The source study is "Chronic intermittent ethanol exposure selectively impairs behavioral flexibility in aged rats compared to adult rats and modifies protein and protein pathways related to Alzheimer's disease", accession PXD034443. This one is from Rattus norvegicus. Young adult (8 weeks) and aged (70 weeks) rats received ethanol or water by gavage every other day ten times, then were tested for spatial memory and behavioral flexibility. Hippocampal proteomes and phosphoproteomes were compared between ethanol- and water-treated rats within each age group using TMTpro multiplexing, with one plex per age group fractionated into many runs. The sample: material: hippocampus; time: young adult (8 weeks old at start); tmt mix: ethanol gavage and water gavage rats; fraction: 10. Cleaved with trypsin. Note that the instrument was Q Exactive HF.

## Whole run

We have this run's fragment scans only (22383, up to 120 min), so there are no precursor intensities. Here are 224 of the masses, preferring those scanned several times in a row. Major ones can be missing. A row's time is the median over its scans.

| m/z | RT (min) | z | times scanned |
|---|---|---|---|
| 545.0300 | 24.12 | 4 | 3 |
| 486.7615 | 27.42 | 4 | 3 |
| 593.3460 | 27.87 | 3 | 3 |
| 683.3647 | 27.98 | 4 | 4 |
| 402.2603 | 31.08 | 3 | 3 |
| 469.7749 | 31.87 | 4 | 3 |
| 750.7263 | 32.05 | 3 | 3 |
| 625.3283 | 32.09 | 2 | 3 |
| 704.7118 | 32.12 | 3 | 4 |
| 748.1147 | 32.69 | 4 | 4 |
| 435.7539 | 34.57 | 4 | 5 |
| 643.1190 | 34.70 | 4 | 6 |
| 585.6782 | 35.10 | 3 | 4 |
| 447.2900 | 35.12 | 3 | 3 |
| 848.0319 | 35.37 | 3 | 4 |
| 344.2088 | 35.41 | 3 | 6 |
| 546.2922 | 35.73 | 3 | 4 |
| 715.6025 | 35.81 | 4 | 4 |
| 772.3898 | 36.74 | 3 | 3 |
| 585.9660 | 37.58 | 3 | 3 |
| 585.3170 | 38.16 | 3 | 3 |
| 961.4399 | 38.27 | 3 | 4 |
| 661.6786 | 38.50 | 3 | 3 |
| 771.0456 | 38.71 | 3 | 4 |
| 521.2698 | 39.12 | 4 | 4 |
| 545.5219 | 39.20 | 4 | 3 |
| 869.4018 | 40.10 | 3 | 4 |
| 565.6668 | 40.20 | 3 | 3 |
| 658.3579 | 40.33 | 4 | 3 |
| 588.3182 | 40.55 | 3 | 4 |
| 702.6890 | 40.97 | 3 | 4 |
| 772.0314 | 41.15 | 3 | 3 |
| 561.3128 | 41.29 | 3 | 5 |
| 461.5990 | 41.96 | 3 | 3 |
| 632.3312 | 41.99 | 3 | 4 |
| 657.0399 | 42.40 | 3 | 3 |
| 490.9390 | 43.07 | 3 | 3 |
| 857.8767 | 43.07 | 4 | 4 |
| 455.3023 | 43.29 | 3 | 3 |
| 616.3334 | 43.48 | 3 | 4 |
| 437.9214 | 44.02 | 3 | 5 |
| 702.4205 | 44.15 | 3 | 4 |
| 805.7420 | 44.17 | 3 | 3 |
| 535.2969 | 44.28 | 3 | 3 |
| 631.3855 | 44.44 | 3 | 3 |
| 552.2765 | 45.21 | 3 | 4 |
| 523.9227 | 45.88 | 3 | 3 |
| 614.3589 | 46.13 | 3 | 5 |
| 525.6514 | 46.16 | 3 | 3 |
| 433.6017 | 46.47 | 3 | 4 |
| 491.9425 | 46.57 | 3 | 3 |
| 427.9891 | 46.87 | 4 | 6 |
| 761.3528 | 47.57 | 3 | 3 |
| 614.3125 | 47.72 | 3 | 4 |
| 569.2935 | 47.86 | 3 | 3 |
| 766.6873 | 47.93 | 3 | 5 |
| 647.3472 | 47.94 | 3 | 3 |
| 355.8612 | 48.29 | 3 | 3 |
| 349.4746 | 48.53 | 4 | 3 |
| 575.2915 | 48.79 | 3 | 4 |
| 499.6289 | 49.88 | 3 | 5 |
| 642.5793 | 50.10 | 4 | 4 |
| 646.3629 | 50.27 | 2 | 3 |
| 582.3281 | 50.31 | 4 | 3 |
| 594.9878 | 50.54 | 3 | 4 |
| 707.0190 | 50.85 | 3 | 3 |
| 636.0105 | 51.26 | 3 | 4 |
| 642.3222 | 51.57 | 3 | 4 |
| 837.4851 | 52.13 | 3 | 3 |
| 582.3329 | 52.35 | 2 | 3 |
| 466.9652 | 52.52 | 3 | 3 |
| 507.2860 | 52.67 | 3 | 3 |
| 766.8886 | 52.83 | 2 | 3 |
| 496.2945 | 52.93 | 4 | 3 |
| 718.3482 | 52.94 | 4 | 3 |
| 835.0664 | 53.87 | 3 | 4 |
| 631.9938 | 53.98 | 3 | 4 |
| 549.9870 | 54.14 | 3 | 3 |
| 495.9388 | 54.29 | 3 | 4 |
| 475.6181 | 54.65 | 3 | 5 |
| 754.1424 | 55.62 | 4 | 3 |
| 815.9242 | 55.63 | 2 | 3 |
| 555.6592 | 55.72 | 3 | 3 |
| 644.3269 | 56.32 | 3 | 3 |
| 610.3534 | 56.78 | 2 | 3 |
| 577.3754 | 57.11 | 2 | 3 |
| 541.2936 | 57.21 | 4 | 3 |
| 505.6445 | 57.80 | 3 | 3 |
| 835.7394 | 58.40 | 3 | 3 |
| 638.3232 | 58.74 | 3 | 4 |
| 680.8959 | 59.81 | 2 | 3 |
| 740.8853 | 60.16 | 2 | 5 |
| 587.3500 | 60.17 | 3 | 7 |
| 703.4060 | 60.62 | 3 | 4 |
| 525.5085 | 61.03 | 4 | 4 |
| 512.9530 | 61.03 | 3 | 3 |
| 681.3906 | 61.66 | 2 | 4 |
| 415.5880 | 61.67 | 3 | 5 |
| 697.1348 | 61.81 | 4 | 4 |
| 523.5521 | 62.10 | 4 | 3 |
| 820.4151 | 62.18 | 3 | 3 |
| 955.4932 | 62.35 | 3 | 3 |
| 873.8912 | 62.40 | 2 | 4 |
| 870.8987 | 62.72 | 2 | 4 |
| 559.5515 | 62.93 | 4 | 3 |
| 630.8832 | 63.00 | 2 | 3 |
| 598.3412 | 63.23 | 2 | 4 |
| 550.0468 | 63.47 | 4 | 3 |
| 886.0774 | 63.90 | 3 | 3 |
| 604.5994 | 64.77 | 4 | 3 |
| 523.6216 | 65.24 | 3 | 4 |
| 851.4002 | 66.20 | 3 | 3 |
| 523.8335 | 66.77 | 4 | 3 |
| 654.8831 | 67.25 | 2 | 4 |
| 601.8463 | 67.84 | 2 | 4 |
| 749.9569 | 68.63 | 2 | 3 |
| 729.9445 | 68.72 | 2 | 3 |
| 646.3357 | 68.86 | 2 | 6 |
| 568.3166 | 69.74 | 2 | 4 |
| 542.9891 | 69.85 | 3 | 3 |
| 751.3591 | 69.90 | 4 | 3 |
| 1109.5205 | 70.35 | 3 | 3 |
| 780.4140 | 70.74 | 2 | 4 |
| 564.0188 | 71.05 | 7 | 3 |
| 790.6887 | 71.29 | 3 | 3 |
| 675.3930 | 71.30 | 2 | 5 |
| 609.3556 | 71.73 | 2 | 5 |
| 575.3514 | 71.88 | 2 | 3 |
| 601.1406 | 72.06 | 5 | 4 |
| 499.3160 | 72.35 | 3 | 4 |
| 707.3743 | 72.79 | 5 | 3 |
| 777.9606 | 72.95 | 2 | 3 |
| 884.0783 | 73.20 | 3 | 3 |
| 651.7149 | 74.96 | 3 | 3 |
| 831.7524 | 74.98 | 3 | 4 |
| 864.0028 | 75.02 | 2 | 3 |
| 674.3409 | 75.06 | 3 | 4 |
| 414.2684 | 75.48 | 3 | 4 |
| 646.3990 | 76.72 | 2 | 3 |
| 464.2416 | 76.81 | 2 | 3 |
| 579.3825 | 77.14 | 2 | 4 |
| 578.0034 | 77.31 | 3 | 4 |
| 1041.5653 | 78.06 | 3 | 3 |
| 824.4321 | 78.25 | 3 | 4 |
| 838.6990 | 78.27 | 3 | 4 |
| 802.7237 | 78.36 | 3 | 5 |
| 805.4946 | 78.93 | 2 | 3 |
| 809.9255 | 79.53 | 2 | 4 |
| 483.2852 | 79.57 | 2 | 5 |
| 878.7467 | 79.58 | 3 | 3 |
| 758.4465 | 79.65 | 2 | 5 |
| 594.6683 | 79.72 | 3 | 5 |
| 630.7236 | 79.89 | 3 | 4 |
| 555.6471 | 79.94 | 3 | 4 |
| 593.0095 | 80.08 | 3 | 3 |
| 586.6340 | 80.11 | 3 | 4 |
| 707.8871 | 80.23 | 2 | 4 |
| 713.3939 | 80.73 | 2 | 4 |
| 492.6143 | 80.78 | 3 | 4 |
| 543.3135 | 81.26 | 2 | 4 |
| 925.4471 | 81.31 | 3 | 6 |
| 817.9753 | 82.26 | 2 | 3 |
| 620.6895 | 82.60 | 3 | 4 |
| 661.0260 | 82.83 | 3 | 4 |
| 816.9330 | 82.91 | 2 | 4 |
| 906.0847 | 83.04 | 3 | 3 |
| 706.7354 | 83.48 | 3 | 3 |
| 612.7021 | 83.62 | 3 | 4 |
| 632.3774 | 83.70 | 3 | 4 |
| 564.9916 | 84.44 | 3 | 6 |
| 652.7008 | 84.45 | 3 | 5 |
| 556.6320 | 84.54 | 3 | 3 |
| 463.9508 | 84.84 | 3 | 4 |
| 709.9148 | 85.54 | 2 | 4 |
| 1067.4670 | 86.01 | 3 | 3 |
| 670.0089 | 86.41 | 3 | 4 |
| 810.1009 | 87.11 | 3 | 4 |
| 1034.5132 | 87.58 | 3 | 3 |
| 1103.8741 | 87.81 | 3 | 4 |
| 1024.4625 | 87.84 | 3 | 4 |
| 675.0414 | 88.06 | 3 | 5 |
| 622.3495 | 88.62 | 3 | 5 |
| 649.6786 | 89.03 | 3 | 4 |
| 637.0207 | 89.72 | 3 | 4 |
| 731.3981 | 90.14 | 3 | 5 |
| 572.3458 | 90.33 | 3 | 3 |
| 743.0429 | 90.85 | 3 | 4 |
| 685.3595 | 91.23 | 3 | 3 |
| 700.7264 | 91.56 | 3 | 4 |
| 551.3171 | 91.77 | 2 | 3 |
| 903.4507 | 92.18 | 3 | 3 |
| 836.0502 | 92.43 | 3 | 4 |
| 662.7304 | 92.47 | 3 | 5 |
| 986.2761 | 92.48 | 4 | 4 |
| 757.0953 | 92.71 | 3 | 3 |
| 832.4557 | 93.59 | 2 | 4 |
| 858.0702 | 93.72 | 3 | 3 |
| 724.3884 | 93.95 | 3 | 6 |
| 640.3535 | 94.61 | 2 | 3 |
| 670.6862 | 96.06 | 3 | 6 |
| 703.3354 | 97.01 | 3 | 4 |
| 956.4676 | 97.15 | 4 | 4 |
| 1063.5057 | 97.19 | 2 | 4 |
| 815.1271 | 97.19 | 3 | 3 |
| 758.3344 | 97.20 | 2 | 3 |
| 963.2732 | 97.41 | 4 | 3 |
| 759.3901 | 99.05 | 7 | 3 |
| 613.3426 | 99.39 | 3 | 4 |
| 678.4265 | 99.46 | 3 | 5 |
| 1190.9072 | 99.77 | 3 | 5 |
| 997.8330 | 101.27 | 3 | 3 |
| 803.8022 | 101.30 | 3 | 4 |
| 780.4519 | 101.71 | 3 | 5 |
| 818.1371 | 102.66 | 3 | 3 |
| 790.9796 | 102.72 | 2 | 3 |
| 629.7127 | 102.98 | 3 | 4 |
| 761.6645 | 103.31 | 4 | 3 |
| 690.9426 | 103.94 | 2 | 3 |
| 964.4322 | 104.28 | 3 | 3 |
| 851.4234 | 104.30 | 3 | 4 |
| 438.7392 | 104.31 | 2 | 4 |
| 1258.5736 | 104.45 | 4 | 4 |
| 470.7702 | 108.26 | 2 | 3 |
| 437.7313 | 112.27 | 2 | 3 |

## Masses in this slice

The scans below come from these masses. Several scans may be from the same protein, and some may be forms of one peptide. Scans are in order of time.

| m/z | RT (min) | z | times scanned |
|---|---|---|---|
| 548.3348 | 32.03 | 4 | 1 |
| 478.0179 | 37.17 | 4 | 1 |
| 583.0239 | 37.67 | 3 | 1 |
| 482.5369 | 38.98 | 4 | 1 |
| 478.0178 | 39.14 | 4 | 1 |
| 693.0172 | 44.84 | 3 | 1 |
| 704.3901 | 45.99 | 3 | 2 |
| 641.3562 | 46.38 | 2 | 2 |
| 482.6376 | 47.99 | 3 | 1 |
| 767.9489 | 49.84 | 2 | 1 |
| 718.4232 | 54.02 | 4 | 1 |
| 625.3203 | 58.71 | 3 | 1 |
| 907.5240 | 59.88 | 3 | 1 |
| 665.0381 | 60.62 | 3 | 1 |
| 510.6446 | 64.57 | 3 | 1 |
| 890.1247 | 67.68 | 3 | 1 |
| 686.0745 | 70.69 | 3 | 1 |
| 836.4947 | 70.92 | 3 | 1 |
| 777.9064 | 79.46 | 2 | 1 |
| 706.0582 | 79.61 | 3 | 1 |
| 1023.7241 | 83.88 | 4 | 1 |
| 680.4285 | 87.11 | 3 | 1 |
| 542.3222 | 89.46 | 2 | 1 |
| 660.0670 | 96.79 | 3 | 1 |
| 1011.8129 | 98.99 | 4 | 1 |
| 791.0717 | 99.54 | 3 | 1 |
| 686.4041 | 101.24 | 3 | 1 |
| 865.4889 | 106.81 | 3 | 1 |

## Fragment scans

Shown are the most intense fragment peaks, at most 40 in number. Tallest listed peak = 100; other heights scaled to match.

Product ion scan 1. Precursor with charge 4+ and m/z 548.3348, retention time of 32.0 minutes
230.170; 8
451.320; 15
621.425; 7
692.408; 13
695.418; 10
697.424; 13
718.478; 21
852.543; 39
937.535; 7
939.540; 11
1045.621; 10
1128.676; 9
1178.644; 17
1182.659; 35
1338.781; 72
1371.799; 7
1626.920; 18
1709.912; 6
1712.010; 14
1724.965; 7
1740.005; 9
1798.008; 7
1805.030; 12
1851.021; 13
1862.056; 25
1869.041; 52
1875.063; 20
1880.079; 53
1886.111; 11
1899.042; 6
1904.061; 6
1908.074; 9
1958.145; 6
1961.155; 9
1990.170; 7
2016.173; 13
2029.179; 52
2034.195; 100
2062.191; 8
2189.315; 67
Fragment matches: 451.320 [y1]; 621.425 [y3]; 718.478 [y4]; 852.543 [b2]; 1045.621 [y7]; 1128.676 [b4-NH3]; 1338.781 [y9]; 1371.799 [b6]; 1626.920 [b9]; 1712.010 [a10]; 1740.005 [b10]
Best hit: (tmtpro)-K(tmtpro)DHRPETPGIK(tmtpro)
Posterior probability: 0.99
Protein: Pleckstrin and Sec7 domain containing 3 (Psd3, A0A8I5Y8H6)

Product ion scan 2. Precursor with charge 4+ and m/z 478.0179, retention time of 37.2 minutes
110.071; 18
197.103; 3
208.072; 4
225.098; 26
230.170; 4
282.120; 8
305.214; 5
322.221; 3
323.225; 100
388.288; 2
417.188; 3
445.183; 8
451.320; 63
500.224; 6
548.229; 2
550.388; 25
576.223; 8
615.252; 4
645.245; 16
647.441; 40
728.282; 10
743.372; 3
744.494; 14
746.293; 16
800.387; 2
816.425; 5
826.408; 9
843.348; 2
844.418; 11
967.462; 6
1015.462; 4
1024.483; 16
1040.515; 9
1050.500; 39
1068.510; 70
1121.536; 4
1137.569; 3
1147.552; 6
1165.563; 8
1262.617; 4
Fragment matches: 110.071 [H immonium]; 305.214 [intact tag]; 451.320 [y1]; 550.388 [y2]; 647.441 [y3]; 744.494 [y4]; 967.462 [b6]; 1040.515 [a7]; 1050.500 [b7-H2O]; 1068.510 [b7]; 1137.569 [a8]; 1147.552 [b8-H2O]; 1165.563 [b8]; 1262.617 [b9]
Best hit: (tmtpro)-SHGYMSTPPPVK(tmtpro)
Posterior probability: 0.99
Protein: Protein FAM210A (Fam210a, Q5XIJ4)

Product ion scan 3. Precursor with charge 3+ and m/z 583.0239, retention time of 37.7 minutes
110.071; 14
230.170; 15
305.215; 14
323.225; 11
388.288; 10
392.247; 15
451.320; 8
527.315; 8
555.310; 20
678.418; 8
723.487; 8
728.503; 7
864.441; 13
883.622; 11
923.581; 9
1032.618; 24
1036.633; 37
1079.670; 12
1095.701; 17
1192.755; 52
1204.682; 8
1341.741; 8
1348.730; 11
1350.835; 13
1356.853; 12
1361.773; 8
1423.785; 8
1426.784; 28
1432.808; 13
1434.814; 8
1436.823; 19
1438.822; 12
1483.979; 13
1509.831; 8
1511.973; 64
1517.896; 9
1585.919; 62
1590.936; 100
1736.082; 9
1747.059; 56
Fragment matches: 305.215 [intact tag]; 392.247 [b1]; 451.320 [y1]; 527.315 [a2]; 555.310 [b2]; 678.418 [y6^2+]; 864.441 [b5]; 883.622 [y2]; 1095.701 [y4]; 1192.755 [y5]; 1747.059 [precursor]
Best hit: (tmtpro)-SYPPDK(tmtpro)K(tmtpro)
Posterior probability: 0.99
Protein: Pleckstrin and Sec7 domain containing 3 (Psd3, A0A8I5Y8H6)

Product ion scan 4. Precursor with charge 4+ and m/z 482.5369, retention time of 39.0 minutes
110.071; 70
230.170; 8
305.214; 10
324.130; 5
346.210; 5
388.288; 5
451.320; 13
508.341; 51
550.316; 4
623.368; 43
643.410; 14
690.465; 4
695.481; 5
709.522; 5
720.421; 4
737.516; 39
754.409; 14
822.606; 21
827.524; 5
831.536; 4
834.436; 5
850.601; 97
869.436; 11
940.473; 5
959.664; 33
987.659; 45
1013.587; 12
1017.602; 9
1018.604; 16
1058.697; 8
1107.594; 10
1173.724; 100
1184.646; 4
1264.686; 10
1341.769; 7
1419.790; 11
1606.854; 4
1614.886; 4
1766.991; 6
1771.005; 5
Fragment matches: 110.071 [H immonium]; 305.214 [intact tag]; 324.130 [internal-HAD]; 451.320 [y1]; 508.341 [y2]; 623.368 [y3]; 709.522 [a1]; 737.516 [b1]; 754.409 [y4]; 822.606 [a2]; 850.601 [b2]; 869.436 [y5]; 940.473 [y6]; 959.664 [a3]; 987.659 [b3]; 1058.697 [b4]; 1173.724 [b5]; 1419.790 [b7]
Best hit: (tmtpro)-K(tmtpro)IHADMDGK(tmtpro)
Posterior probability: 0.99
Protein: Pleckstrin and Sec7 domain containing 3 (Psd3, A0A8I5Y8H6)

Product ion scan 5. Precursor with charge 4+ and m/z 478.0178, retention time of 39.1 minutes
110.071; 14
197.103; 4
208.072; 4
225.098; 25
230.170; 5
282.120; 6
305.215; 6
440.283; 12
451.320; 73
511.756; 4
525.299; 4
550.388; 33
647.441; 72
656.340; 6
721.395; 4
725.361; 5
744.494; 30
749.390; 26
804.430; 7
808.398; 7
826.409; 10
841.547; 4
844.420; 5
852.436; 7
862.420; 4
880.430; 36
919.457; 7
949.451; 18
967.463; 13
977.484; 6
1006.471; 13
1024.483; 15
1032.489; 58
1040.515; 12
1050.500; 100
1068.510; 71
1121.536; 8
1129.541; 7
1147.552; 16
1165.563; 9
The same precursor as scan 2, but 2 min later. The peaks in common include scan 2's b6, b7, b8, y1, y2, y3 and y4.
Fragment matches: 110.071 [H immonium]; 305.215 [intact tag]; 451.320 [y1]; 550.388 [y2]; 647.441 [y3]; 721.395 [a4]; 744.494 [y4]; 749.390 [b4]; 841.547 [y5]; 852.436 [a5]; 862.420 [b5-H2O]; 880.430 [b5]; 949.451 [b6-H2O]; 967.463 [b6]; 1040.515 [a7]; 1050.500 [b7-H2O]; 1068.510 [b7]; 1147.552 [b8-H2O]; 1165.563 [b8]
Best hit: (tmtpro)-SHGYMSTPPPVK(tmtpro)
Posterior probability: 0.99
Protein: Protein FAM210A (Fam210a, Q5XIJ4)

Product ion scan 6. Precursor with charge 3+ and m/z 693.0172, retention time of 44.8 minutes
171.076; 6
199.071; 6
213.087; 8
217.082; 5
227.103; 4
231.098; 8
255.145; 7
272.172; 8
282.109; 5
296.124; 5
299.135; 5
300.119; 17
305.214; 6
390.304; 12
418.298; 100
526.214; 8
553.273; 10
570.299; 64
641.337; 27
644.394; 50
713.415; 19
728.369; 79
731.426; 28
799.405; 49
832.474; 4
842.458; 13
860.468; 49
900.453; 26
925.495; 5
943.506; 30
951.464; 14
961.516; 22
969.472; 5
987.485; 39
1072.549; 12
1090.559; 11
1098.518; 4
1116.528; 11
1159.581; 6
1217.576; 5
Fragment matches: 199.071 [internal-ES-H2O]; 213.087 [internal-ET-H2O]; 217.082 [internal-ES]; 227.103 [internal-PE]; 231.098 [internal-ET]; 255.145 [y2-NH3]; 272.172 [y2]; 299.135 [internal-PNS]; 305.214 [intact tag]; 390.304 [a1]; 418.298 [b1]; 553.273 [y5-NH3]; 570.299 [y5]; 641.337 [y6]; 644.394 [b3]; 713.415 [b4-H2O]; 728.369 [y7]; 731.426 [b4]; 799.405 [y8]; 832.474 [a5]; 842.458 [b5-H2O]; 860.468 [b5]; 900.453 [y9]; 943.506 [b6-H2O]; 961.516 [b6]; 969.472 [y10-H2O]; 987.485 [y10]; 1072.549 [b7-H2O]; 1090.559 [b7]; 1098.518 [y11-H2O]; 1116.528 [y11]; 1159.581 [b8-H2O]; 1217.576 [y12]
Best hit: (tmtpro)-IPESETESTASAPNSPR
Posterior probability: 0.99
Protein: Son of sevenless homolog 1 (Drosophila) (Sos1, A6H9Q3)

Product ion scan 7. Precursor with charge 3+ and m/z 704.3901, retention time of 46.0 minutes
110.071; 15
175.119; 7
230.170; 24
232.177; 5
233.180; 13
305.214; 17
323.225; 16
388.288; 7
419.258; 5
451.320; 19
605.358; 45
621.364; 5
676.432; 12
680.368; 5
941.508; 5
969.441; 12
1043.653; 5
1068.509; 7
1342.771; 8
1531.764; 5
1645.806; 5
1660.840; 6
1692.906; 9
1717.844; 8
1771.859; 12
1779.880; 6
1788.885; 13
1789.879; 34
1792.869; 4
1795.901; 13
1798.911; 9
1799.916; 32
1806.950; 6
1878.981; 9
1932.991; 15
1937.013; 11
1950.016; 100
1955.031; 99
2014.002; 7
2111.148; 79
Fragment matches: 305.214 [intact tag]; 419.258 [b1]; 451.320 [y1]; 680.368 [b4]; 969.441 [b6]; 1043.653 [y3]; 1068.509 [b7]; 1660.840 [b9]; 1692.906 [y9]; 2111.148 [precursor]
Best hit: (tmtpro)-NGGFC(cam)EVC(cam)K(tmtpro)K(tmtpro)
Posterior probability: 0.90
Protein: Prosaposin (Psap, P10960)

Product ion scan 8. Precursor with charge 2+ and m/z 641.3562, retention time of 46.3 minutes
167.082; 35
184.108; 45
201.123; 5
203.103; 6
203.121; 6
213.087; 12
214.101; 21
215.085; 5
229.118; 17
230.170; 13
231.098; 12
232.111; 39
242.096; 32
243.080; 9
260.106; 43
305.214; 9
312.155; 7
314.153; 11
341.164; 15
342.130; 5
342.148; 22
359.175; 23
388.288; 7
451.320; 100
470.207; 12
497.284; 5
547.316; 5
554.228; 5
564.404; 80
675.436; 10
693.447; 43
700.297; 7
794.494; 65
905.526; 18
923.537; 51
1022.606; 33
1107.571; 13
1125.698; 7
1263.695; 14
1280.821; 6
Fragment matches: 201.123 [internal-VE-CO]; 203.103 [internal-ET-CO]; 213.087 [internal-ET-H2O]; 229.118 [internal-VE]; 231.098 [internal-ET]; 232.111 [a2]; 242.096 [b2-H2O]; 243.080 [b2-NH3]; 260.106 [b2]; 305.214 [intact tag]; 341.164 [b3-H2O]; 342.148 [b3-NH3]; 359.175 [b3]; 451.320 [y1]; 470.207 [b4-H2O]; 564.404 [y2]; 675.436 [y3-H2O]; 693.447 [y3]; 700.297 [b6-H2O]; 794.494 [y4]; 905.526 [y5-H2O]; 923.537 [y5]; 1022.606 [y6]
Best hit: QMVETELK(tmtpro)
Posterior probability: 0.99
Protein: 14-3-3 protein epsilon (Ywhae, P62260)

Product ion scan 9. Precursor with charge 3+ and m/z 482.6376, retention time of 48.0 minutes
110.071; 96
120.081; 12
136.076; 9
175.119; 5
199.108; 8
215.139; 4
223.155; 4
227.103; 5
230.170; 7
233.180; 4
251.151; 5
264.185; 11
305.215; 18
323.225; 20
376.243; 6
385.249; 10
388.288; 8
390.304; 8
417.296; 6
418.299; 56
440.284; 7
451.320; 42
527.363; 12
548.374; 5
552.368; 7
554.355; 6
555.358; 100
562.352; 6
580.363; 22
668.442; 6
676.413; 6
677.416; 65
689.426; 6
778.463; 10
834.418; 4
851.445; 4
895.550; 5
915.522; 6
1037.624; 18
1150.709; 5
Fragment matches: 110.071 [H immonium]; 199.108 [internal-TP]; 215.139 [internal-IT]; 223.155 [internal-HI-CO]; 227.103 [internal-PE]; 251.151 [internal-HI]; 305.215 [intact tag]; 376.243 [b4-H2O^2+]; 385.249 [b4^2+]; 390.304 [a1]; 418.299 [b1]; 451.320 [y1]; 527.363 [a2]; 555.358 [b2]; 562.352 [y2-H2O]; 580.363 [y2]; 668.442 [b3]; 677.416 [y3]; 778.463 [y4]
Best hit: (tmtpro)-LHITPEK(tmtpro)
Posterior probability: 0.99
Protein: Phosphatidylinositol-3-phosphatase SAC1 (Sacm1l, Q9ES21)

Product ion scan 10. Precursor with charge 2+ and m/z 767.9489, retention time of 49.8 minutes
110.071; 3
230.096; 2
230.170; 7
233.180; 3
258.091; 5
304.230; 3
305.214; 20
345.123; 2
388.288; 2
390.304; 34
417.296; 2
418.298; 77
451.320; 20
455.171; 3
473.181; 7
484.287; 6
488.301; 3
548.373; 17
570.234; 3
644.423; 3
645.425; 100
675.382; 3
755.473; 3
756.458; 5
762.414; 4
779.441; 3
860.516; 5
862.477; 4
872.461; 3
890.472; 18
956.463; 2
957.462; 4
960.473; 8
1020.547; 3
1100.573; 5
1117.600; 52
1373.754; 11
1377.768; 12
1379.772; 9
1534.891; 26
Fragment matches: 230.096 [internal-PC(cam)-CO]; 258.091 [internal-PC(cam)]; 305.214 [intact tag]; 345.123 [internal-PC(cam)S]; 390.304 [a1]; 418.298 [b1]; 451.320 [y1]; 473.181 [internal-PC(cam)SQ]; 548.373 [y2]; 570.234 [internal-PC(cam)SQP]; 645.425 [y3]; 675.382 [b3]; 755.473 [y4-H2O]; 756.458 [y4-NH3]; 762.414 [b4]; 860.516 [y5]; 862.477 [a5]; 872.461 [b5-H2O]; 890.472 [b5]; 1020.547 [y6]; 1100.573 [y7-NH3]; 1117.600 [y7]; 1534.891 [precursor]
Best hit: (tmtpro)-IPC(cam)SQPPK(tmtpro)
Posterior probability: 0.99
Protein: Complement factor H (Cfh, Q91YB6)

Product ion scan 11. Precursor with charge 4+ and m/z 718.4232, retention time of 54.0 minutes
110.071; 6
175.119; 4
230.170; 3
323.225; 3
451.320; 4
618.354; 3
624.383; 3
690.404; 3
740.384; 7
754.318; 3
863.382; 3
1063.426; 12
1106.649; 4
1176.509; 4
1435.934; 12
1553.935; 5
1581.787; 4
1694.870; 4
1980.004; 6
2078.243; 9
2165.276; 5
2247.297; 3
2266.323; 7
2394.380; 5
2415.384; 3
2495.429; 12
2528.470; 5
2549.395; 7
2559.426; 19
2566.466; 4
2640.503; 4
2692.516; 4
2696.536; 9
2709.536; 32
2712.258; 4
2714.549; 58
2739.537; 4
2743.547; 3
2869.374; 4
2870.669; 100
Fragment matches: 175.119 [y1]; 624.383 [y6]; 1553.935 [y12]; 2078.243 [y17]; 2165.276 [y18]; 2247.297 [b16]; 2266.323 [y19]; 2394.380 [y20]; 2415.384 [b18]; 2495.429 [y21]; 2528.470 [b19]; 2870.669 [precursor]
Best hit: (tmtpro)-ATQTSPLSARPEVATK(tmtpro)PALPAR
Posterior probability: 0.90
Protein: KIAA1671 homolog (Kiaa1671, A0A0G2JZ88)
Probable second peptide in the scan: (tmtpro)-EC(cam)C(cam)HGDLLEC(cam)ADDRAELAK(tmtpro), 4+, precursor 718.35. Ions: 451.320 [y1]; 754.318 [b3]; 1063.426 [b6]; 1106.649 [y7]; 1176.509 [b7]; 1581.787 [y11]; 1694.870 [y12]; 1980.004 [y15]

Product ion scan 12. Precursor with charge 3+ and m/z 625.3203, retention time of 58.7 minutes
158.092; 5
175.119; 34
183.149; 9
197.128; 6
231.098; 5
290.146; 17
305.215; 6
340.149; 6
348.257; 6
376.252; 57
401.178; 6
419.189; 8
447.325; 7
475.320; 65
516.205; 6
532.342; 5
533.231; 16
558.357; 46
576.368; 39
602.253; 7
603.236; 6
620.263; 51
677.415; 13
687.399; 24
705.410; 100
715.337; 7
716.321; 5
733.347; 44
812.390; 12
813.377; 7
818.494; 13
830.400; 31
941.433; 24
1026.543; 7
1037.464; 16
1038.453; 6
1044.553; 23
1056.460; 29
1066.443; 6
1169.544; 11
Fragment matches: 158.092 [y1-NH3]; 175.119 [y1]; 231.098 [internal-TE]; 290.146 [y2]; 305.215 [intact tag]; 340.149 [internal-ELN(-nh3)]; 348.257 [a1]; 376.252 [b1]; 401.178 [y3-H2O]; 419.189 [y3]; 447.325 [a2]; 475.320 [b2]; 516.205 [y4-NH3]; 533.231 [y4]; 558.357 [b3-H2O]; 576.368 [b3]; 602.253 [y5-H2O]; 603.236 [y5-NH3]; 620.263 [y5]; 677.415 [a4]; 687.399 [b4-H2O]; 705.410 [b4]; 715.337 [y6-H2O]; 716.321 [y6-NH3]; 733.347 [y6]; 812.390 [y7-H2O]; 813.377 [y7-NH3]; 818.494 [b5]; 830.400 [y7]; 941.433 [y8-H2O]; 1026.543 [b7-H2O]; 1038.453 [y9-H2O]; 1044.553 [b7]; 1056.460 [y9]; 1169.544 [y10]
Best hit: (tmtpro)-AVTELN(-nh3)EPLSNEDR
Posterior probability: 0.75
Competing matches: another sequence or form [0.25]
Protein: 14-3-3 protein eta (Ywhah, P68511), if the peptide is right

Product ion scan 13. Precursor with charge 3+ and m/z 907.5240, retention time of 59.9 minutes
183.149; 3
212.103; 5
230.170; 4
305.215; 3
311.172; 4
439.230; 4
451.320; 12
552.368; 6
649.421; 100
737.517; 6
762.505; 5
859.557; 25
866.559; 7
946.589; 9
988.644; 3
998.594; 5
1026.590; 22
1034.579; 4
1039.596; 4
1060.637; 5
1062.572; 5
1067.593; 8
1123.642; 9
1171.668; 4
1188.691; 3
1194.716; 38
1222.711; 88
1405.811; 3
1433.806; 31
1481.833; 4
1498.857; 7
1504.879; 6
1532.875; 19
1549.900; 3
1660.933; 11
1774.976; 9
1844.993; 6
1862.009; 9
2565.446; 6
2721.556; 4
Fragment matches: 212.103 [internal-PN]; 305.215 [intact tag]; 311.172 [internal-VPN]; 439.230 [internal-PNVQ]; 451.320 [y1]; 552.368 [y2]; 649.421 [y3]; 737.517 [b1]; 762.505 [y4]; 859.557 [y5]; 866.559 [b2]; 946.589 [y6]; 998.594 [a3]; 1026.590 [b3]; 1060.637 [y7]; 1123.642 [b4]; 1171.668 [y8-NH3]; 1188.691 [y8]; 1194.716 [a5]; 1222.711 [b5]; 1405.811 [a7]; 1433.806 [b7]; 1481.833 [y11-NH3]; 1498.857 [y11]; 1504.879 [a8]; 1532.875 [b8]; 1660.933 [b9]; 1774.976 [b10]; 1844.993 [b11-NH3]; 1862.009 [b11]
Best hit: (tmtpro)-K(tmtpro)EC(cam)PVPNVQNSPIPTK(tmtpro)
Posterior probability: 0.99
Protein: AP2-associated protein kinase 1 (Aak1, P0C1X8)

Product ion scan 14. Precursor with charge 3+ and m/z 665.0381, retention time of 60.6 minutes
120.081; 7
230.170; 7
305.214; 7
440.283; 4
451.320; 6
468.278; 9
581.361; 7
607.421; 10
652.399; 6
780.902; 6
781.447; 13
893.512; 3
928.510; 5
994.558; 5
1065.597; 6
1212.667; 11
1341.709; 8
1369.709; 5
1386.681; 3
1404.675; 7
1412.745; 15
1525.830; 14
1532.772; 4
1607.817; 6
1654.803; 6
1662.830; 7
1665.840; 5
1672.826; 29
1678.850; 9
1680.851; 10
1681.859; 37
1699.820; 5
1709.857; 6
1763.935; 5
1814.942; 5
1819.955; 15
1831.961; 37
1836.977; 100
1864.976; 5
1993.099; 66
Fragment matches: 120.081 [F immonium]; 305.214 [intact tag]; 440.283 [a1]; 451.320 [y1]; 468.278 [b1]; 581.361 [b2]; 607.421 [y2]; 652.399 [b3]; 781.447 [b4]; 893.512 [y5]; 928.510 [b5]; 994.558 [y6]; 1065.597 [y7]; 1212.667 [y8]; 1341.709 [y9]; 1386.681 [b10]; 1412.745 [y10]; 1525.830 [y11]; 1993.099 [precursor]
Best hit: (tmtpro)-YLAEFATGNDRK(tmtpro)
Posterior probability: 0.99
Protein: 14-3-3 protein epsilon (Ywhae, P62260)

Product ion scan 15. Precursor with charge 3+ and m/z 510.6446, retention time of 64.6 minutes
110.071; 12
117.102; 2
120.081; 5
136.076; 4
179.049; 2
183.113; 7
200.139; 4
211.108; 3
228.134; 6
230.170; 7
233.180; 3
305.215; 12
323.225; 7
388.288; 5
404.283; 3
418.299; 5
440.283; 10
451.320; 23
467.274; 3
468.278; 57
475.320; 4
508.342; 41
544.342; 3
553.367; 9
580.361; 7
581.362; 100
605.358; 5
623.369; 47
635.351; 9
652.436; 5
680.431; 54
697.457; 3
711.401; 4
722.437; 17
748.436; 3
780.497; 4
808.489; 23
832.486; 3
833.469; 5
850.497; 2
Fragment matches: 136.076 [Y immonium]; 200.139 [internal-VQ-CO]; 228.134 [internal-VQ]; 305.215 [intact tag]; 440.283 [a1]; 451.320 [y1]; 468.278 [b1]; 508.342 [y2]; 553.367 [a2]; 581.362 [b2]; 605.358 [y3-H2O]; 623.369 [y3]; 652.436 [a3]; 680.431 [b3]; 722.437 [y4]; 780.497 [a4]; 808.489 [b4]; 832.486 [y5-H2O]; 833.469 [y5-NH3]; 850.497 [y5]
Best hit: (tmtpro)-YIVQVDGK(tmtpro)
Posterior probability: 0.99
Protein: Mitochondrial carrier homolog 1 (Mtch1, B0BN30)

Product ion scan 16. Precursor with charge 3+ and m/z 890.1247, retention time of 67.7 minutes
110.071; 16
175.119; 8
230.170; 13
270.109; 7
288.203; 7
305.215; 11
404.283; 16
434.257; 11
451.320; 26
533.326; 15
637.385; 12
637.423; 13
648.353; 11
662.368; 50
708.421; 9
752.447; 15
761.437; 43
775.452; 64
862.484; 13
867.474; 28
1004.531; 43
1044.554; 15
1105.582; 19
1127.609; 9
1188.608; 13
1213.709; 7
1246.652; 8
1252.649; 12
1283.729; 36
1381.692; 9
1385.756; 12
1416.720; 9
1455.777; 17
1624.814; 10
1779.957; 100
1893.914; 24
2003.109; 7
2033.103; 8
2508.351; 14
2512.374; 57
Fragment matches: 110.071 [H immonium]; 270.109 [internal-PGD]; 305.215 [intact tag]; 404.283 [b1]; 451.320 [y1]; 533.326 [b2]; 637.423 [y3]; 662.368 [b3]; 752.447 [y4]; 775.452 [b4]; 867.474 [y5]; 1004.531 [y6]; 1044.554 [b7]; 1105.582 [y7]; 1188.608 [b9]; 1252.649 [y8]; 1381.692 [y9]; 1416.720 [b11]; 1624.814 [y12]; 1893.914 [y15]
Best hit: (tmtpro)-VEELPGDSGVEFTHDDSVK(tmtpro)
Posterior probability: 0.99
Protein: F-box protein 2 (Fbxo2, A0A8I6A9Y7)

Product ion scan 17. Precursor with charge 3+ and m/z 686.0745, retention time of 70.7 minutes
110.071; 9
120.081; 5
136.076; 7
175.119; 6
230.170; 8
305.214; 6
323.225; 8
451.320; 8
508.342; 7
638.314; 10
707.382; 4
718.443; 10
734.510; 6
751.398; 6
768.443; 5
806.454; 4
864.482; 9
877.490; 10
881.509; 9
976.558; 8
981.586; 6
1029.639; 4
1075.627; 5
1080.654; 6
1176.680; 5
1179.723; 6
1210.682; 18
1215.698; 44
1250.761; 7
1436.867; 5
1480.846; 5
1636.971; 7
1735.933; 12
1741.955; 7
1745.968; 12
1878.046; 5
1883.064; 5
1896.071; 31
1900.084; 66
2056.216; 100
Fragment matches: 120.081 [F immonium]; 175.119 [y1]; 305.214 [intact tag]; 707.382 [y7]; 806.454 [y8]; 877.490 [y9]; 976.558 [y10]; 981.586 [b3]; 1075.627 [y11]; 1080.654 [b4]; 1179.723 [b5]; 1250.761 [b6]; 1436.867 [b8]; 1636.971 [y13]; 2056.216 [precursor]
Best hit: (tmtpro)-DK(tmtpro)EVVAVSVAGAFR
Posterior probability: 0.99
Protein: Atlastin-1 (Atl1, Q6PST4)

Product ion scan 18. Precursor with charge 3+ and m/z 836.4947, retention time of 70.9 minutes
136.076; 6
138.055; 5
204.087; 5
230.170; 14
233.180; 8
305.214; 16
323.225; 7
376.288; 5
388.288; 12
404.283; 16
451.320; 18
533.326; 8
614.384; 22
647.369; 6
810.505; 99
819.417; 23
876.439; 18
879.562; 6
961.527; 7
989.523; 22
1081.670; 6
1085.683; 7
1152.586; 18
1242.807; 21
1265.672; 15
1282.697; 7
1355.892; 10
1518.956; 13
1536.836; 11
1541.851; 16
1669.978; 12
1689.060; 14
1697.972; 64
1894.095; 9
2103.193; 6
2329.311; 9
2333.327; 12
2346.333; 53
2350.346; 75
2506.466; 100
Fragment matches: 136.076 [Y immonium]; 305.214 [intact tag]; 376.288 [a1]; 404.283 [b1]; 451.320 [y1]; 533.326 [b2]; 614.384 [y2]; 647.369 [b3]; 810.505 [y4]; 819.417 [b5]; 876.439 [b6]; 961.527 [a7]; 989.523 [b7]; 1152.586 [b8]; 1242.807 [y5]; 1265.672 [b9]; 1355.892 [y6]; 1518.956 [y7]; 1669.978 [a10]; 1689.060 [y9]; 1697.972 [b10]; 1894.095 [b12]
Best hit: (tmtpro)-VENGDGIYLK(tmtpro)PVYK(tmtpro)
Posterior probability: 0.99
Protein: Complement factor H (Cfh, Q91YB6)

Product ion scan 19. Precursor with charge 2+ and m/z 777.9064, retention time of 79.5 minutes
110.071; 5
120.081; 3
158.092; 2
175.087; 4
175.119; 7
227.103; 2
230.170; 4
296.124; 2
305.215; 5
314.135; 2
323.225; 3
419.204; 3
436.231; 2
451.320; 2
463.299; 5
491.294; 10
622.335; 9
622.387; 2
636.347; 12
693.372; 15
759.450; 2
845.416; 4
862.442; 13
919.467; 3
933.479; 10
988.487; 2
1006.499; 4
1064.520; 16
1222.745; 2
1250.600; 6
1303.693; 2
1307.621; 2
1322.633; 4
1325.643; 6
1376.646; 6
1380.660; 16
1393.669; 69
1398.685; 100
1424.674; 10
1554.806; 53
Fragment matches: 120.081 [F immonium]; 158.092 [y1-NH3]; 175.119 [y1]; 296.124 [internal-PES-H2O]; 305.215 [intact tag]; 314.135 [internal-PES]; 419.204 [y3-NH3]; 436.231 [y3]; 463.299 [a1]; 491.294 [b1]; 622.335 [b2]; 636.347 [y5]; 693.372 [b3]; 845.416 [y7-NH3]; 862.442 [y7]; 919.467 [b5]; 933.479 [y8]; 988.487 [b6-H2O]; 1006.499 [b6]; 1064.520 [y9]; 1554.806 [precursor]
Best hit: (tmtpro)-WMAPESINFR
Posterior probability: 0.99
Protein: Focal adhesion kinase 1 (Ptk2, O35346)

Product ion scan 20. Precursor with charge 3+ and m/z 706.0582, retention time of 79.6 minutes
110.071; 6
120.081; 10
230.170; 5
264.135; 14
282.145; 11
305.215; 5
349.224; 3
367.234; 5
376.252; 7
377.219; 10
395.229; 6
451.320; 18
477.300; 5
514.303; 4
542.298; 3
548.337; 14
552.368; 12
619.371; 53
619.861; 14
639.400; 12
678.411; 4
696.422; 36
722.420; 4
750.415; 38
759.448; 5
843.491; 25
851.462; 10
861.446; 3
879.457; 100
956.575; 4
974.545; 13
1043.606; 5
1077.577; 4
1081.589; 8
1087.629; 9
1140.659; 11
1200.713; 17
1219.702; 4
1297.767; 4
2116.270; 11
Fragment matches: 120.081 [F immonium]; 264.135 [internal-PPS-H2O]; 282.145 [internal-PPS]; 305.215 [intact tag]; 376.252 [b1]; 395.229 [internal-PPSL]; 451.320 [y1]; 477.300 [b2]; 542.298 [internal-PPSLF]; 548.337 [b3]; 552.368 [y2]; 619.371 [b4]; 639.400 [y3]; 678.411 [y4-H2O]; 696.422 [y4]; 722.420 [a5]; 750.415 [b5]; 843.491 [y5]; 851.462 [a6]; 861.446 [b6-H2O]; 879.457 [b6]; 956.575 [y6]; 1043.606 [y7]; 1140.659 [y8]; 1219.702 [y9-H2O]
Best hit: (tmtpro)-ATAAMEPPSLFGSTK(tmtpro)
Posterior probability: 0.99
Protein: Nuclear pore complex protein Nup50 (Nup50, O08587)

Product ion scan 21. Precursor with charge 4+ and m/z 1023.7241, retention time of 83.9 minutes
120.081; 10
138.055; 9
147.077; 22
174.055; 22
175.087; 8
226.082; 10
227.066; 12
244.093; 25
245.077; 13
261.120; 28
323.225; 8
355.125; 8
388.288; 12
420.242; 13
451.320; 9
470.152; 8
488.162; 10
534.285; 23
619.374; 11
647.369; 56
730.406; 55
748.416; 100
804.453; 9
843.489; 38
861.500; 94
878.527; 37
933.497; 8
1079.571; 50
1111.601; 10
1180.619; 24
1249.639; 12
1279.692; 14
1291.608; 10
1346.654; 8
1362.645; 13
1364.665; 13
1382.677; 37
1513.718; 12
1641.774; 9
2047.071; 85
Fragment matches: 147.077 [y1]; 227.066 [internal-ED-H2O]; 244.093 [y2-NH3]; 245.077 [internal-ED]; 261.120 [y2]; 420.242 [b1]; 488.162 [y4-NH3]; 534.285 [b2]; 619.374 [a3]; 647.369 [b3]; 730.406 [b4-H2O]; 748.416 [b4]; 804.453 [internal-EQNK(tmtpro)]; 843.489 [b5-H2O]; 861.500 [b5]; 1079.571 [b6]; 1180.619 [b7]; 1249.639 [b8-H2O]; 1364.665 [b9-H2O]; 1382.677 [b9]; 1513.718 [b10]; 1641.774 [b11]
Best hit: (tmtpro)-DNLTLW(diox)TSDMQGDGEEQNK(tmtpro)EALQDVEDENQ
Posterior probability: 0.40
Competing matches: another sequence or form [0.60]
Protein: 14-3-3 protein epsilon (Ywhae, P62260), if the peptide is right

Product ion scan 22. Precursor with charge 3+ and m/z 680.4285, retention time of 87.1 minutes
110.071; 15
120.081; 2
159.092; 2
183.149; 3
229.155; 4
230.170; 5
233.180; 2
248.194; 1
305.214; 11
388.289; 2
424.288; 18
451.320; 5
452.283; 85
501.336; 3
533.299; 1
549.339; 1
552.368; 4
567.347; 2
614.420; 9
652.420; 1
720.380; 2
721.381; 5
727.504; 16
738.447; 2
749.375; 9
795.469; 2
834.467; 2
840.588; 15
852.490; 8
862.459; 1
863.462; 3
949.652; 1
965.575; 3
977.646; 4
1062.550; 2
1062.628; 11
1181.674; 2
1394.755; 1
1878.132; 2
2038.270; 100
Fragment matches: 110.071 [H immonium]; 159.092 [W immonium]; 305.214 [intact tag]; 451.320 [y1]; 501.336 [b2]; 552.368 [y2]; 614.420 [b3]; 727.504 [b4]; 738.447 [y3]; 795.469 [y4]; 840.588 [b5]; 852.490 [y5]; 949.652 [a6]; 965.575 [y6]; 977.646 [b6]; 1062.628 [y7]; 1181.674 [y8-H2O]
Best hit: (tmtpro)-PVLLLHPLGGWTK(tmtpro)
Posterior probability: 0.99
Protein: Bifunctional 3'-phosphoadenosine 5'-phosphosulfate synthase 1 (Papss1, A0A0G2K0L0)

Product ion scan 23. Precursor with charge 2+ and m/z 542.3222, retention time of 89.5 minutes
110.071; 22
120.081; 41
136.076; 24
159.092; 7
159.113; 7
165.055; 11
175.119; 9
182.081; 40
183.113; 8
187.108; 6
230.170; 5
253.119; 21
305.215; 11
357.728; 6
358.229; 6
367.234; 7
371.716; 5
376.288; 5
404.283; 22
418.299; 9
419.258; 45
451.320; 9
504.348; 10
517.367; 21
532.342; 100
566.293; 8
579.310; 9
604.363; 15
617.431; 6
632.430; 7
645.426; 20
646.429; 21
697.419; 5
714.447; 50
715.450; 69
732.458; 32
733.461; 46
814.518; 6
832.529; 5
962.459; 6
Fragment matches: 136.076 [Y immonium]; 159.113 [internal-SV-CO]; 182.081 [y1]; 187.108 [internal-SV]; 253.119 [y2]; 305.215 [intact tag]; 419.258 [b1]; 504.348 [a2]; 532.342 [b2]; 617.431 [a3]; 645.426 [b3]; 714.447 [b4-H2O]; 732.458 [b4]
Best hit: (tmtpro)-NLLSVAY
Posterior probability: 0.99
Protein: 14-3-3 protein epsilon (Ywhae, P62260) (or a close relative)

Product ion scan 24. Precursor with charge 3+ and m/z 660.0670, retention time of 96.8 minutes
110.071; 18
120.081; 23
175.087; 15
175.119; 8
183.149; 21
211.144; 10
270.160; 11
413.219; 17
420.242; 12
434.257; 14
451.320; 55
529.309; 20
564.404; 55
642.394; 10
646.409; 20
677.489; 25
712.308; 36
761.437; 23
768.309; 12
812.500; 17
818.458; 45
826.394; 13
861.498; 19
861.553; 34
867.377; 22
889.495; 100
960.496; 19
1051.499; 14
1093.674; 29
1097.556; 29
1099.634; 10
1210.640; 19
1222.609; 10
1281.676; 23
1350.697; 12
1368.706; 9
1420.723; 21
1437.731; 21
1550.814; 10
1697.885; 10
Fragment matches: 413.219 [internal-PLW(ox)]; 434.257 [b1]; 451.320 [y1]; 564.404 [y2]; 646.409 [b3]; 677.489 [y3]; 761.437 [b4]; 818.458 [b5]; 861.498 [a6]; 861.553 [y4-H2O]; 889.495 [b6]; 1099.634 [b8]
Best hit: (tmtpro)-ELVDGAPLW(ox)LLK(tmtpro)
Posterior probability: 0.90
Protein: F-box protein 2 (Fbxo2, A0A8I6A9Y7)

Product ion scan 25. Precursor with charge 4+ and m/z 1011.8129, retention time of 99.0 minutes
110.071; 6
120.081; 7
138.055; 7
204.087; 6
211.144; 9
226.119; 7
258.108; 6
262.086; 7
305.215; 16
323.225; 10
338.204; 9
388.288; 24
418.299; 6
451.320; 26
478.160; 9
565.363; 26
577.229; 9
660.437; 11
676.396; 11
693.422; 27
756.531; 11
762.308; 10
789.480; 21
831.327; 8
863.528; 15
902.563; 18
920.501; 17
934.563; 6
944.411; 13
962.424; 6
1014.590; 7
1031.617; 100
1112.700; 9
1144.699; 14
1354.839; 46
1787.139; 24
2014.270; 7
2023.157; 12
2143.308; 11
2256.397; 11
Fragment matches: 211.144 [internal-PL]; 226.119 [internal-PAG]; 258.108 [internal-QE]; 262.086 [b2]; 305.215 [intact tag]; 451.320 [y1]; 478.160 [b4]; 565.363 [y2]; 577.229 [b5]; 660.437 [internal-NLK(tmtpro)]; 676.396 [y3-NH3]; 693.422 [y3]; 756.531 [internal-LK(tmtpro)PL]; 762.308 [b7]; 789.480 [y4-NH3]; 831.327 [b8-H2O]; 863.528 [y5]; 934.563 [y6]; 944.411 [b9-H2O]; 962.424 [b9]; 1014.590 [y7-NH3]; 1031.617 [y7]; 1144.699 [y8]; 1354.839 [y10]; 1787.139 [y11]; 2014.270 [y13]; 2143.308 [y14]; 2256.397 [y15]
Best hit: C(cam)TSEVNASILQSQQEIIENLK(tmtpro)PLLPAGIQNK(tmtpro)
Posterior probability: 0.99
Protein: Mitofusin-1 (Mfn1, Q8R4Z9)

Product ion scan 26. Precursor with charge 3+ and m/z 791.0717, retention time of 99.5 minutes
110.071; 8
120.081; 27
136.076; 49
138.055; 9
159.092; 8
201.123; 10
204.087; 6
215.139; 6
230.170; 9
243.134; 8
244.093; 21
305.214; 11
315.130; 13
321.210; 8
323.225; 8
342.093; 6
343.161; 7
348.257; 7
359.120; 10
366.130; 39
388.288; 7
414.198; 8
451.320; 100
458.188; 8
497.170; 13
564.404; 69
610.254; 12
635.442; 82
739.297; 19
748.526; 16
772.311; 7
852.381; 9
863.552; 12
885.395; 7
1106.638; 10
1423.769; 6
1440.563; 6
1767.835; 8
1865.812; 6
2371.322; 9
Fragment matches: 136.076 [Y immonium]; 215.139 [internal-LE-CO]; 243.134 [internal-LE]; 244.093 [internal-DQ]; 305.214 [intact tag]; 315.130 [internal-ADQ]; 343.161 [internal-DQV]; 359.120 [internal-DQD]; 366.130 [b3]; 414.198 [internal-ADQV]; 451.320 [y1]; 458.188 [internal-DQVD]; 497.170 [b4]; 564.404 [y2]; 610.254 [b5]; 635.442 [y3]; 739.297 [b6]; 748.526 [y4]; 852.381 [b7]; 863.552 [y5]; 1106.638 [y7]
Best hit: SDYMLEIADQVDQDIALK(tmtpro)
Posterior probability: 0.99
Protein: Focal adhesion kinase 1 (Ptk2, O35346)

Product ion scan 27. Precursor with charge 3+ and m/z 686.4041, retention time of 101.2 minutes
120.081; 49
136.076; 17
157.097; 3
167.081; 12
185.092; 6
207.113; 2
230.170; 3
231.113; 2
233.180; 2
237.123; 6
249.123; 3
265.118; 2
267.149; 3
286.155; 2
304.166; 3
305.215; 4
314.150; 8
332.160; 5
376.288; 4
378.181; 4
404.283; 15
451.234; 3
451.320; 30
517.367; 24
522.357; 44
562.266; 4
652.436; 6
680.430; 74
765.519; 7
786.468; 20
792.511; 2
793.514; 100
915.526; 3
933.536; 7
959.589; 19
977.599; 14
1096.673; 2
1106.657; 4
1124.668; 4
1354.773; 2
Fragment matches: 120.081 [F immonium]; 136.076 [Y immonium]; 157.097 [internal-PS-CO]; 167.081 [internal-PS-H2O]; 185.092 [internal-PS]; 231.113 [internal-FT-H2O]; 237.123 [internal-TY-CO]; 249.123 [internal-FT]; 265.118 [internal-TY]; 305.215 [intact tag]; 314.150 [internal-PSF-H2O]; 332.160 [internal-PSF]; 376.288 [a1]; 404.283 [b1]; 451.320 [y1]; 517.367 [b2]; 522.357 [y2]; 652.436 [a3]; 680.430 [b3]; 765.519 [a4]; 786.468 [y4]; 793.514 [b4]; 915.526 [y5-H2O]; 933.536 [y5]; 959.589 [b6-H2O]; 977.599 [b6]; 1096.673 [a7]; 1106.657 [b7-H2O]; 1124.668 [b7]; 1354.773 [b9-H2O]
Best hit: (tmtpro)-VLYLPSFFTYAK(tmtpro)
Posterior probability: 0.99
Protein: Mitochondrial carrier homolog 1 (Mtch1, B0BN30)

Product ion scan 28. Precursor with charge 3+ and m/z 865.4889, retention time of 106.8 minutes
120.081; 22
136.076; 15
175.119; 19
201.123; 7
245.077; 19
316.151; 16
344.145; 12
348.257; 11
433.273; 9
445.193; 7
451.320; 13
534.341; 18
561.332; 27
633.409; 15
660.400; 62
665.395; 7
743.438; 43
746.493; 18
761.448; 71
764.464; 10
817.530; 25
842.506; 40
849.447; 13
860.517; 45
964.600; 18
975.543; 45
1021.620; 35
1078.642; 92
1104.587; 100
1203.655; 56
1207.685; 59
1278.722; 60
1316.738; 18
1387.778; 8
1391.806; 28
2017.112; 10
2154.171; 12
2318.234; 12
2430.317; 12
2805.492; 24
Fragment matches: 120.081 [F immonium]; 175.119 [y1]; 201.123 [internal-VT]; 245.077 [internal-DE]; 316.151 [internal-TVD]; 344.145 [internal-VDE]; 433.273 [b1]; 445.193 [internal-TVDE]; 534.341 [y4]; 561.332 [b2]; 633.409 [y5]; 660.400 [b3]; 743.438 [b4-H2O]; 746.493 [y6]; 761.448 [b4]; 817.530 [y7]; 842.506 [b5-H2O]; 860.517 [b5]; 964.600 [y8]; 975.543 [b6]; 1021.620 [y9]; 1078.642 [y10]; 1104.587 [b7]; 1203.655 [b8]; 1207.685 [y11]; 1278.722 [y12]; 1316.738 [b9]; 1387.778 [b10]; 1391.806 [y13]; 2017.112 [y19-NH3]
Best hit: (tmtpro)-QQVTVDEVLAEGGFALVFLVR
Posterior probability: 0.99
Protein: AP2-associated protein kinase 1 (Aak1, P0C1X8)

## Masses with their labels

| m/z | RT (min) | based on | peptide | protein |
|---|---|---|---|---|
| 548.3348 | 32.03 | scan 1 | (tmtpro)-K(tmtpro)DHRPETPGIK(tmtpro) | Psd3 |
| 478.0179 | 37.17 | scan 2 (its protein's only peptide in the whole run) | (tmtpro)-SHGYMSTPPPVK(tmtpro) | Fam210a (rests on one peptide) |
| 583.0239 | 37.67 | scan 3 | (tmtpro)-SYPPDK(tmtpro)K(tmtpro) | Psd3 |
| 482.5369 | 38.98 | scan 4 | (tmtpro)-K(tmtpro)IHADMDGK(tmtpro) | Psd3 |
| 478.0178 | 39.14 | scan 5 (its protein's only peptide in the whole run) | (tmtpro)-SHGYMSTPPPVK(tmtpro) | Fam210a (rests on one peptide) |
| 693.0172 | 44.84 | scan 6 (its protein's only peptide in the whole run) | (tmtpro)-IPESETESTASAPNSPR | Sos1 (rests on one peptide) |
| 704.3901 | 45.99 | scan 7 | (tmtpro)-NGGFC(cam)EVC(cam)K(tmtpro)K(tmtpro) | Psap |
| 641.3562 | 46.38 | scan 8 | QMVETELK(tmtpro) | Ywhae |
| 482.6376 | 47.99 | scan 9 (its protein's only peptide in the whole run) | (tmtpro)-LHITPEK(tmtpro) | Sacm1l (rests on one peptide) |
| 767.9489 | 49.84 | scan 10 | (tmtpro)-IPC(cam)SQPPK(tmtpro) | Cfh |
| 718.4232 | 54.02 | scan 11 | (tmtpro)-ATQTSPLSARPEVATK(tmtpro)PALPAR | KIAA1671 homolog (A0A0G2JZ88) |
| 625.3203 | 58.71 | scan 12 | (tmtpro)-AVTELN(-nh3)EPLSNEDR (uncertain) | Ywhah, if the peptide is right |
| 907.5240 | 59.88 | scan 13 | (tmtpro)-K(tmtpro)EC(cam)PVPNVQNSPIPTK(tmtpro) | Aak1 |
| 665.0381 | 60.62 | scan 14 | (tmtpro)-YLAEFATGNDRK(tmtpro) | Ywhae |
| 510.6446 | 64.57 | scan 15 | (tmtpro)-YIVQVDGK(tmtpro) | Mtch1 |
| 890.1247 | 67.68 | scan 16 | (tmtpro)-VEELPGDSGVEFTHDDSVK(tmtpro) | Fbxo2 |
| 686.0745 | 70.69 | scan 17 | (tmtpro)-DK(tmtpro)EVVAVSVAGAFR | Atl1 |
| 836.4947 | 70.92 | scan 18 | (tmtpro)-VENGDGIYLK(tmtpro)PVYK(tmtpro) | Cfh |
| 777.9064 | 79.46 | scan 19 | (tmtpro)-WMAPESINFR | Ptk2 |
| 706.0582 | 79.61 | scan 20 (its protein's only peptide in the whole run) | (tmtpro)-ATAAMEPPSLFGSTK(tmtpro) | Nup50 (rests on one peptide) |
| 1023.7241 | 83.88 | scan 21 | (tmtpro)-DNLTLW(diox)TSDMQGDGEEQNK(tmtpro)EALQDVEDENQ (only a guess) | Ywhae, if the peptide is right |
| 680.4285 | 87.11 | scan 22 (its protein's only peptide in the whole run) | (tmtpro)-PVLLLHPLGGWTK(tmtpro) | Papss1 (rests on one peptide) |
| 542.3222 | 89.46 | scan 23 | (tmtpro)-NLLSVAY | Ywhae (or a close relative) |
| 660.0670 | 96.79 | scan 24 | (tmtpro)-ELVDGAPLW(ox)LLK(tmtpro) | Fbxo2 |
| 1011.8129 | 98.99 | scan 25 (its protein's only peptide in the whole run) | C(cam)TSEVNASILQSQQEIIENLK(tmtpro)PLLPAGIQNK(tmtpro) | Mfn1 (rests on one peptide) |
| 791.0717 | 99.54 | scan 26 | SDYMLEIADQVDQDIALK(tmtpro) | Ptk2 |
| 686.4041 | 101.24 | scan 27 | (tmtpro)-VLYLPSFFTYAK(tmtpro) | Mtch1 |
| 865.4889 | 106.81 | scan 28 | (tmtpro)-QQVTVDEVLAEGGFALVFLVR | Aak1 |

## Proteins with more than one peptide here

- Scans 1, 3 and 4: 3 peptides of Pleckstrin and Sec7 domain containing 3 (Psd3, A0A8I5Y8H6). These scans cover residues 1043-1051, 1200-1206 and 1282-1292 of its 1296 residues.
- Scans 8, 14 and 23: 3 peptides of 14-3-3 protein epsilon (Ywhae, P62260). These scans cover residues 43-49, 87-94 and 131-142 of its 255 residues. 1 of the peptides could also come from a close relative. Scan 21 may belong here too.
- Scans 10 and 18: 2 peptides of Complement factor H (Cfh, Q91YB6). These scans cover residues 215-228 and 867-874 of its 1236 residues.
- Scans 13 and 28: 2 peptides of AP2-associated protein kinase 1 (Aak1, P0C1X8). These scans cover residues 44-64 and 316-331 of its 962 residues.
- Scans 15 and 27: 2 peptides of Mitochondrial carrier homolog 1 (Mtch1, B0BN30). These scans cover residues 126-145 of its 389 residues.
- Scans 16 and 24: 2 peptides of F-box protein 2 (Fbxo2, A0A8I6A9Y7). These scans cover residues 180-191 and 248-266 of its 393 residues.
- Scans 19 and 26: 2 peptides of Focal adhesion kinase 1 (Ptk2, O35346). These scans cover residues 153-170 and 588-597 of its 1055 residues.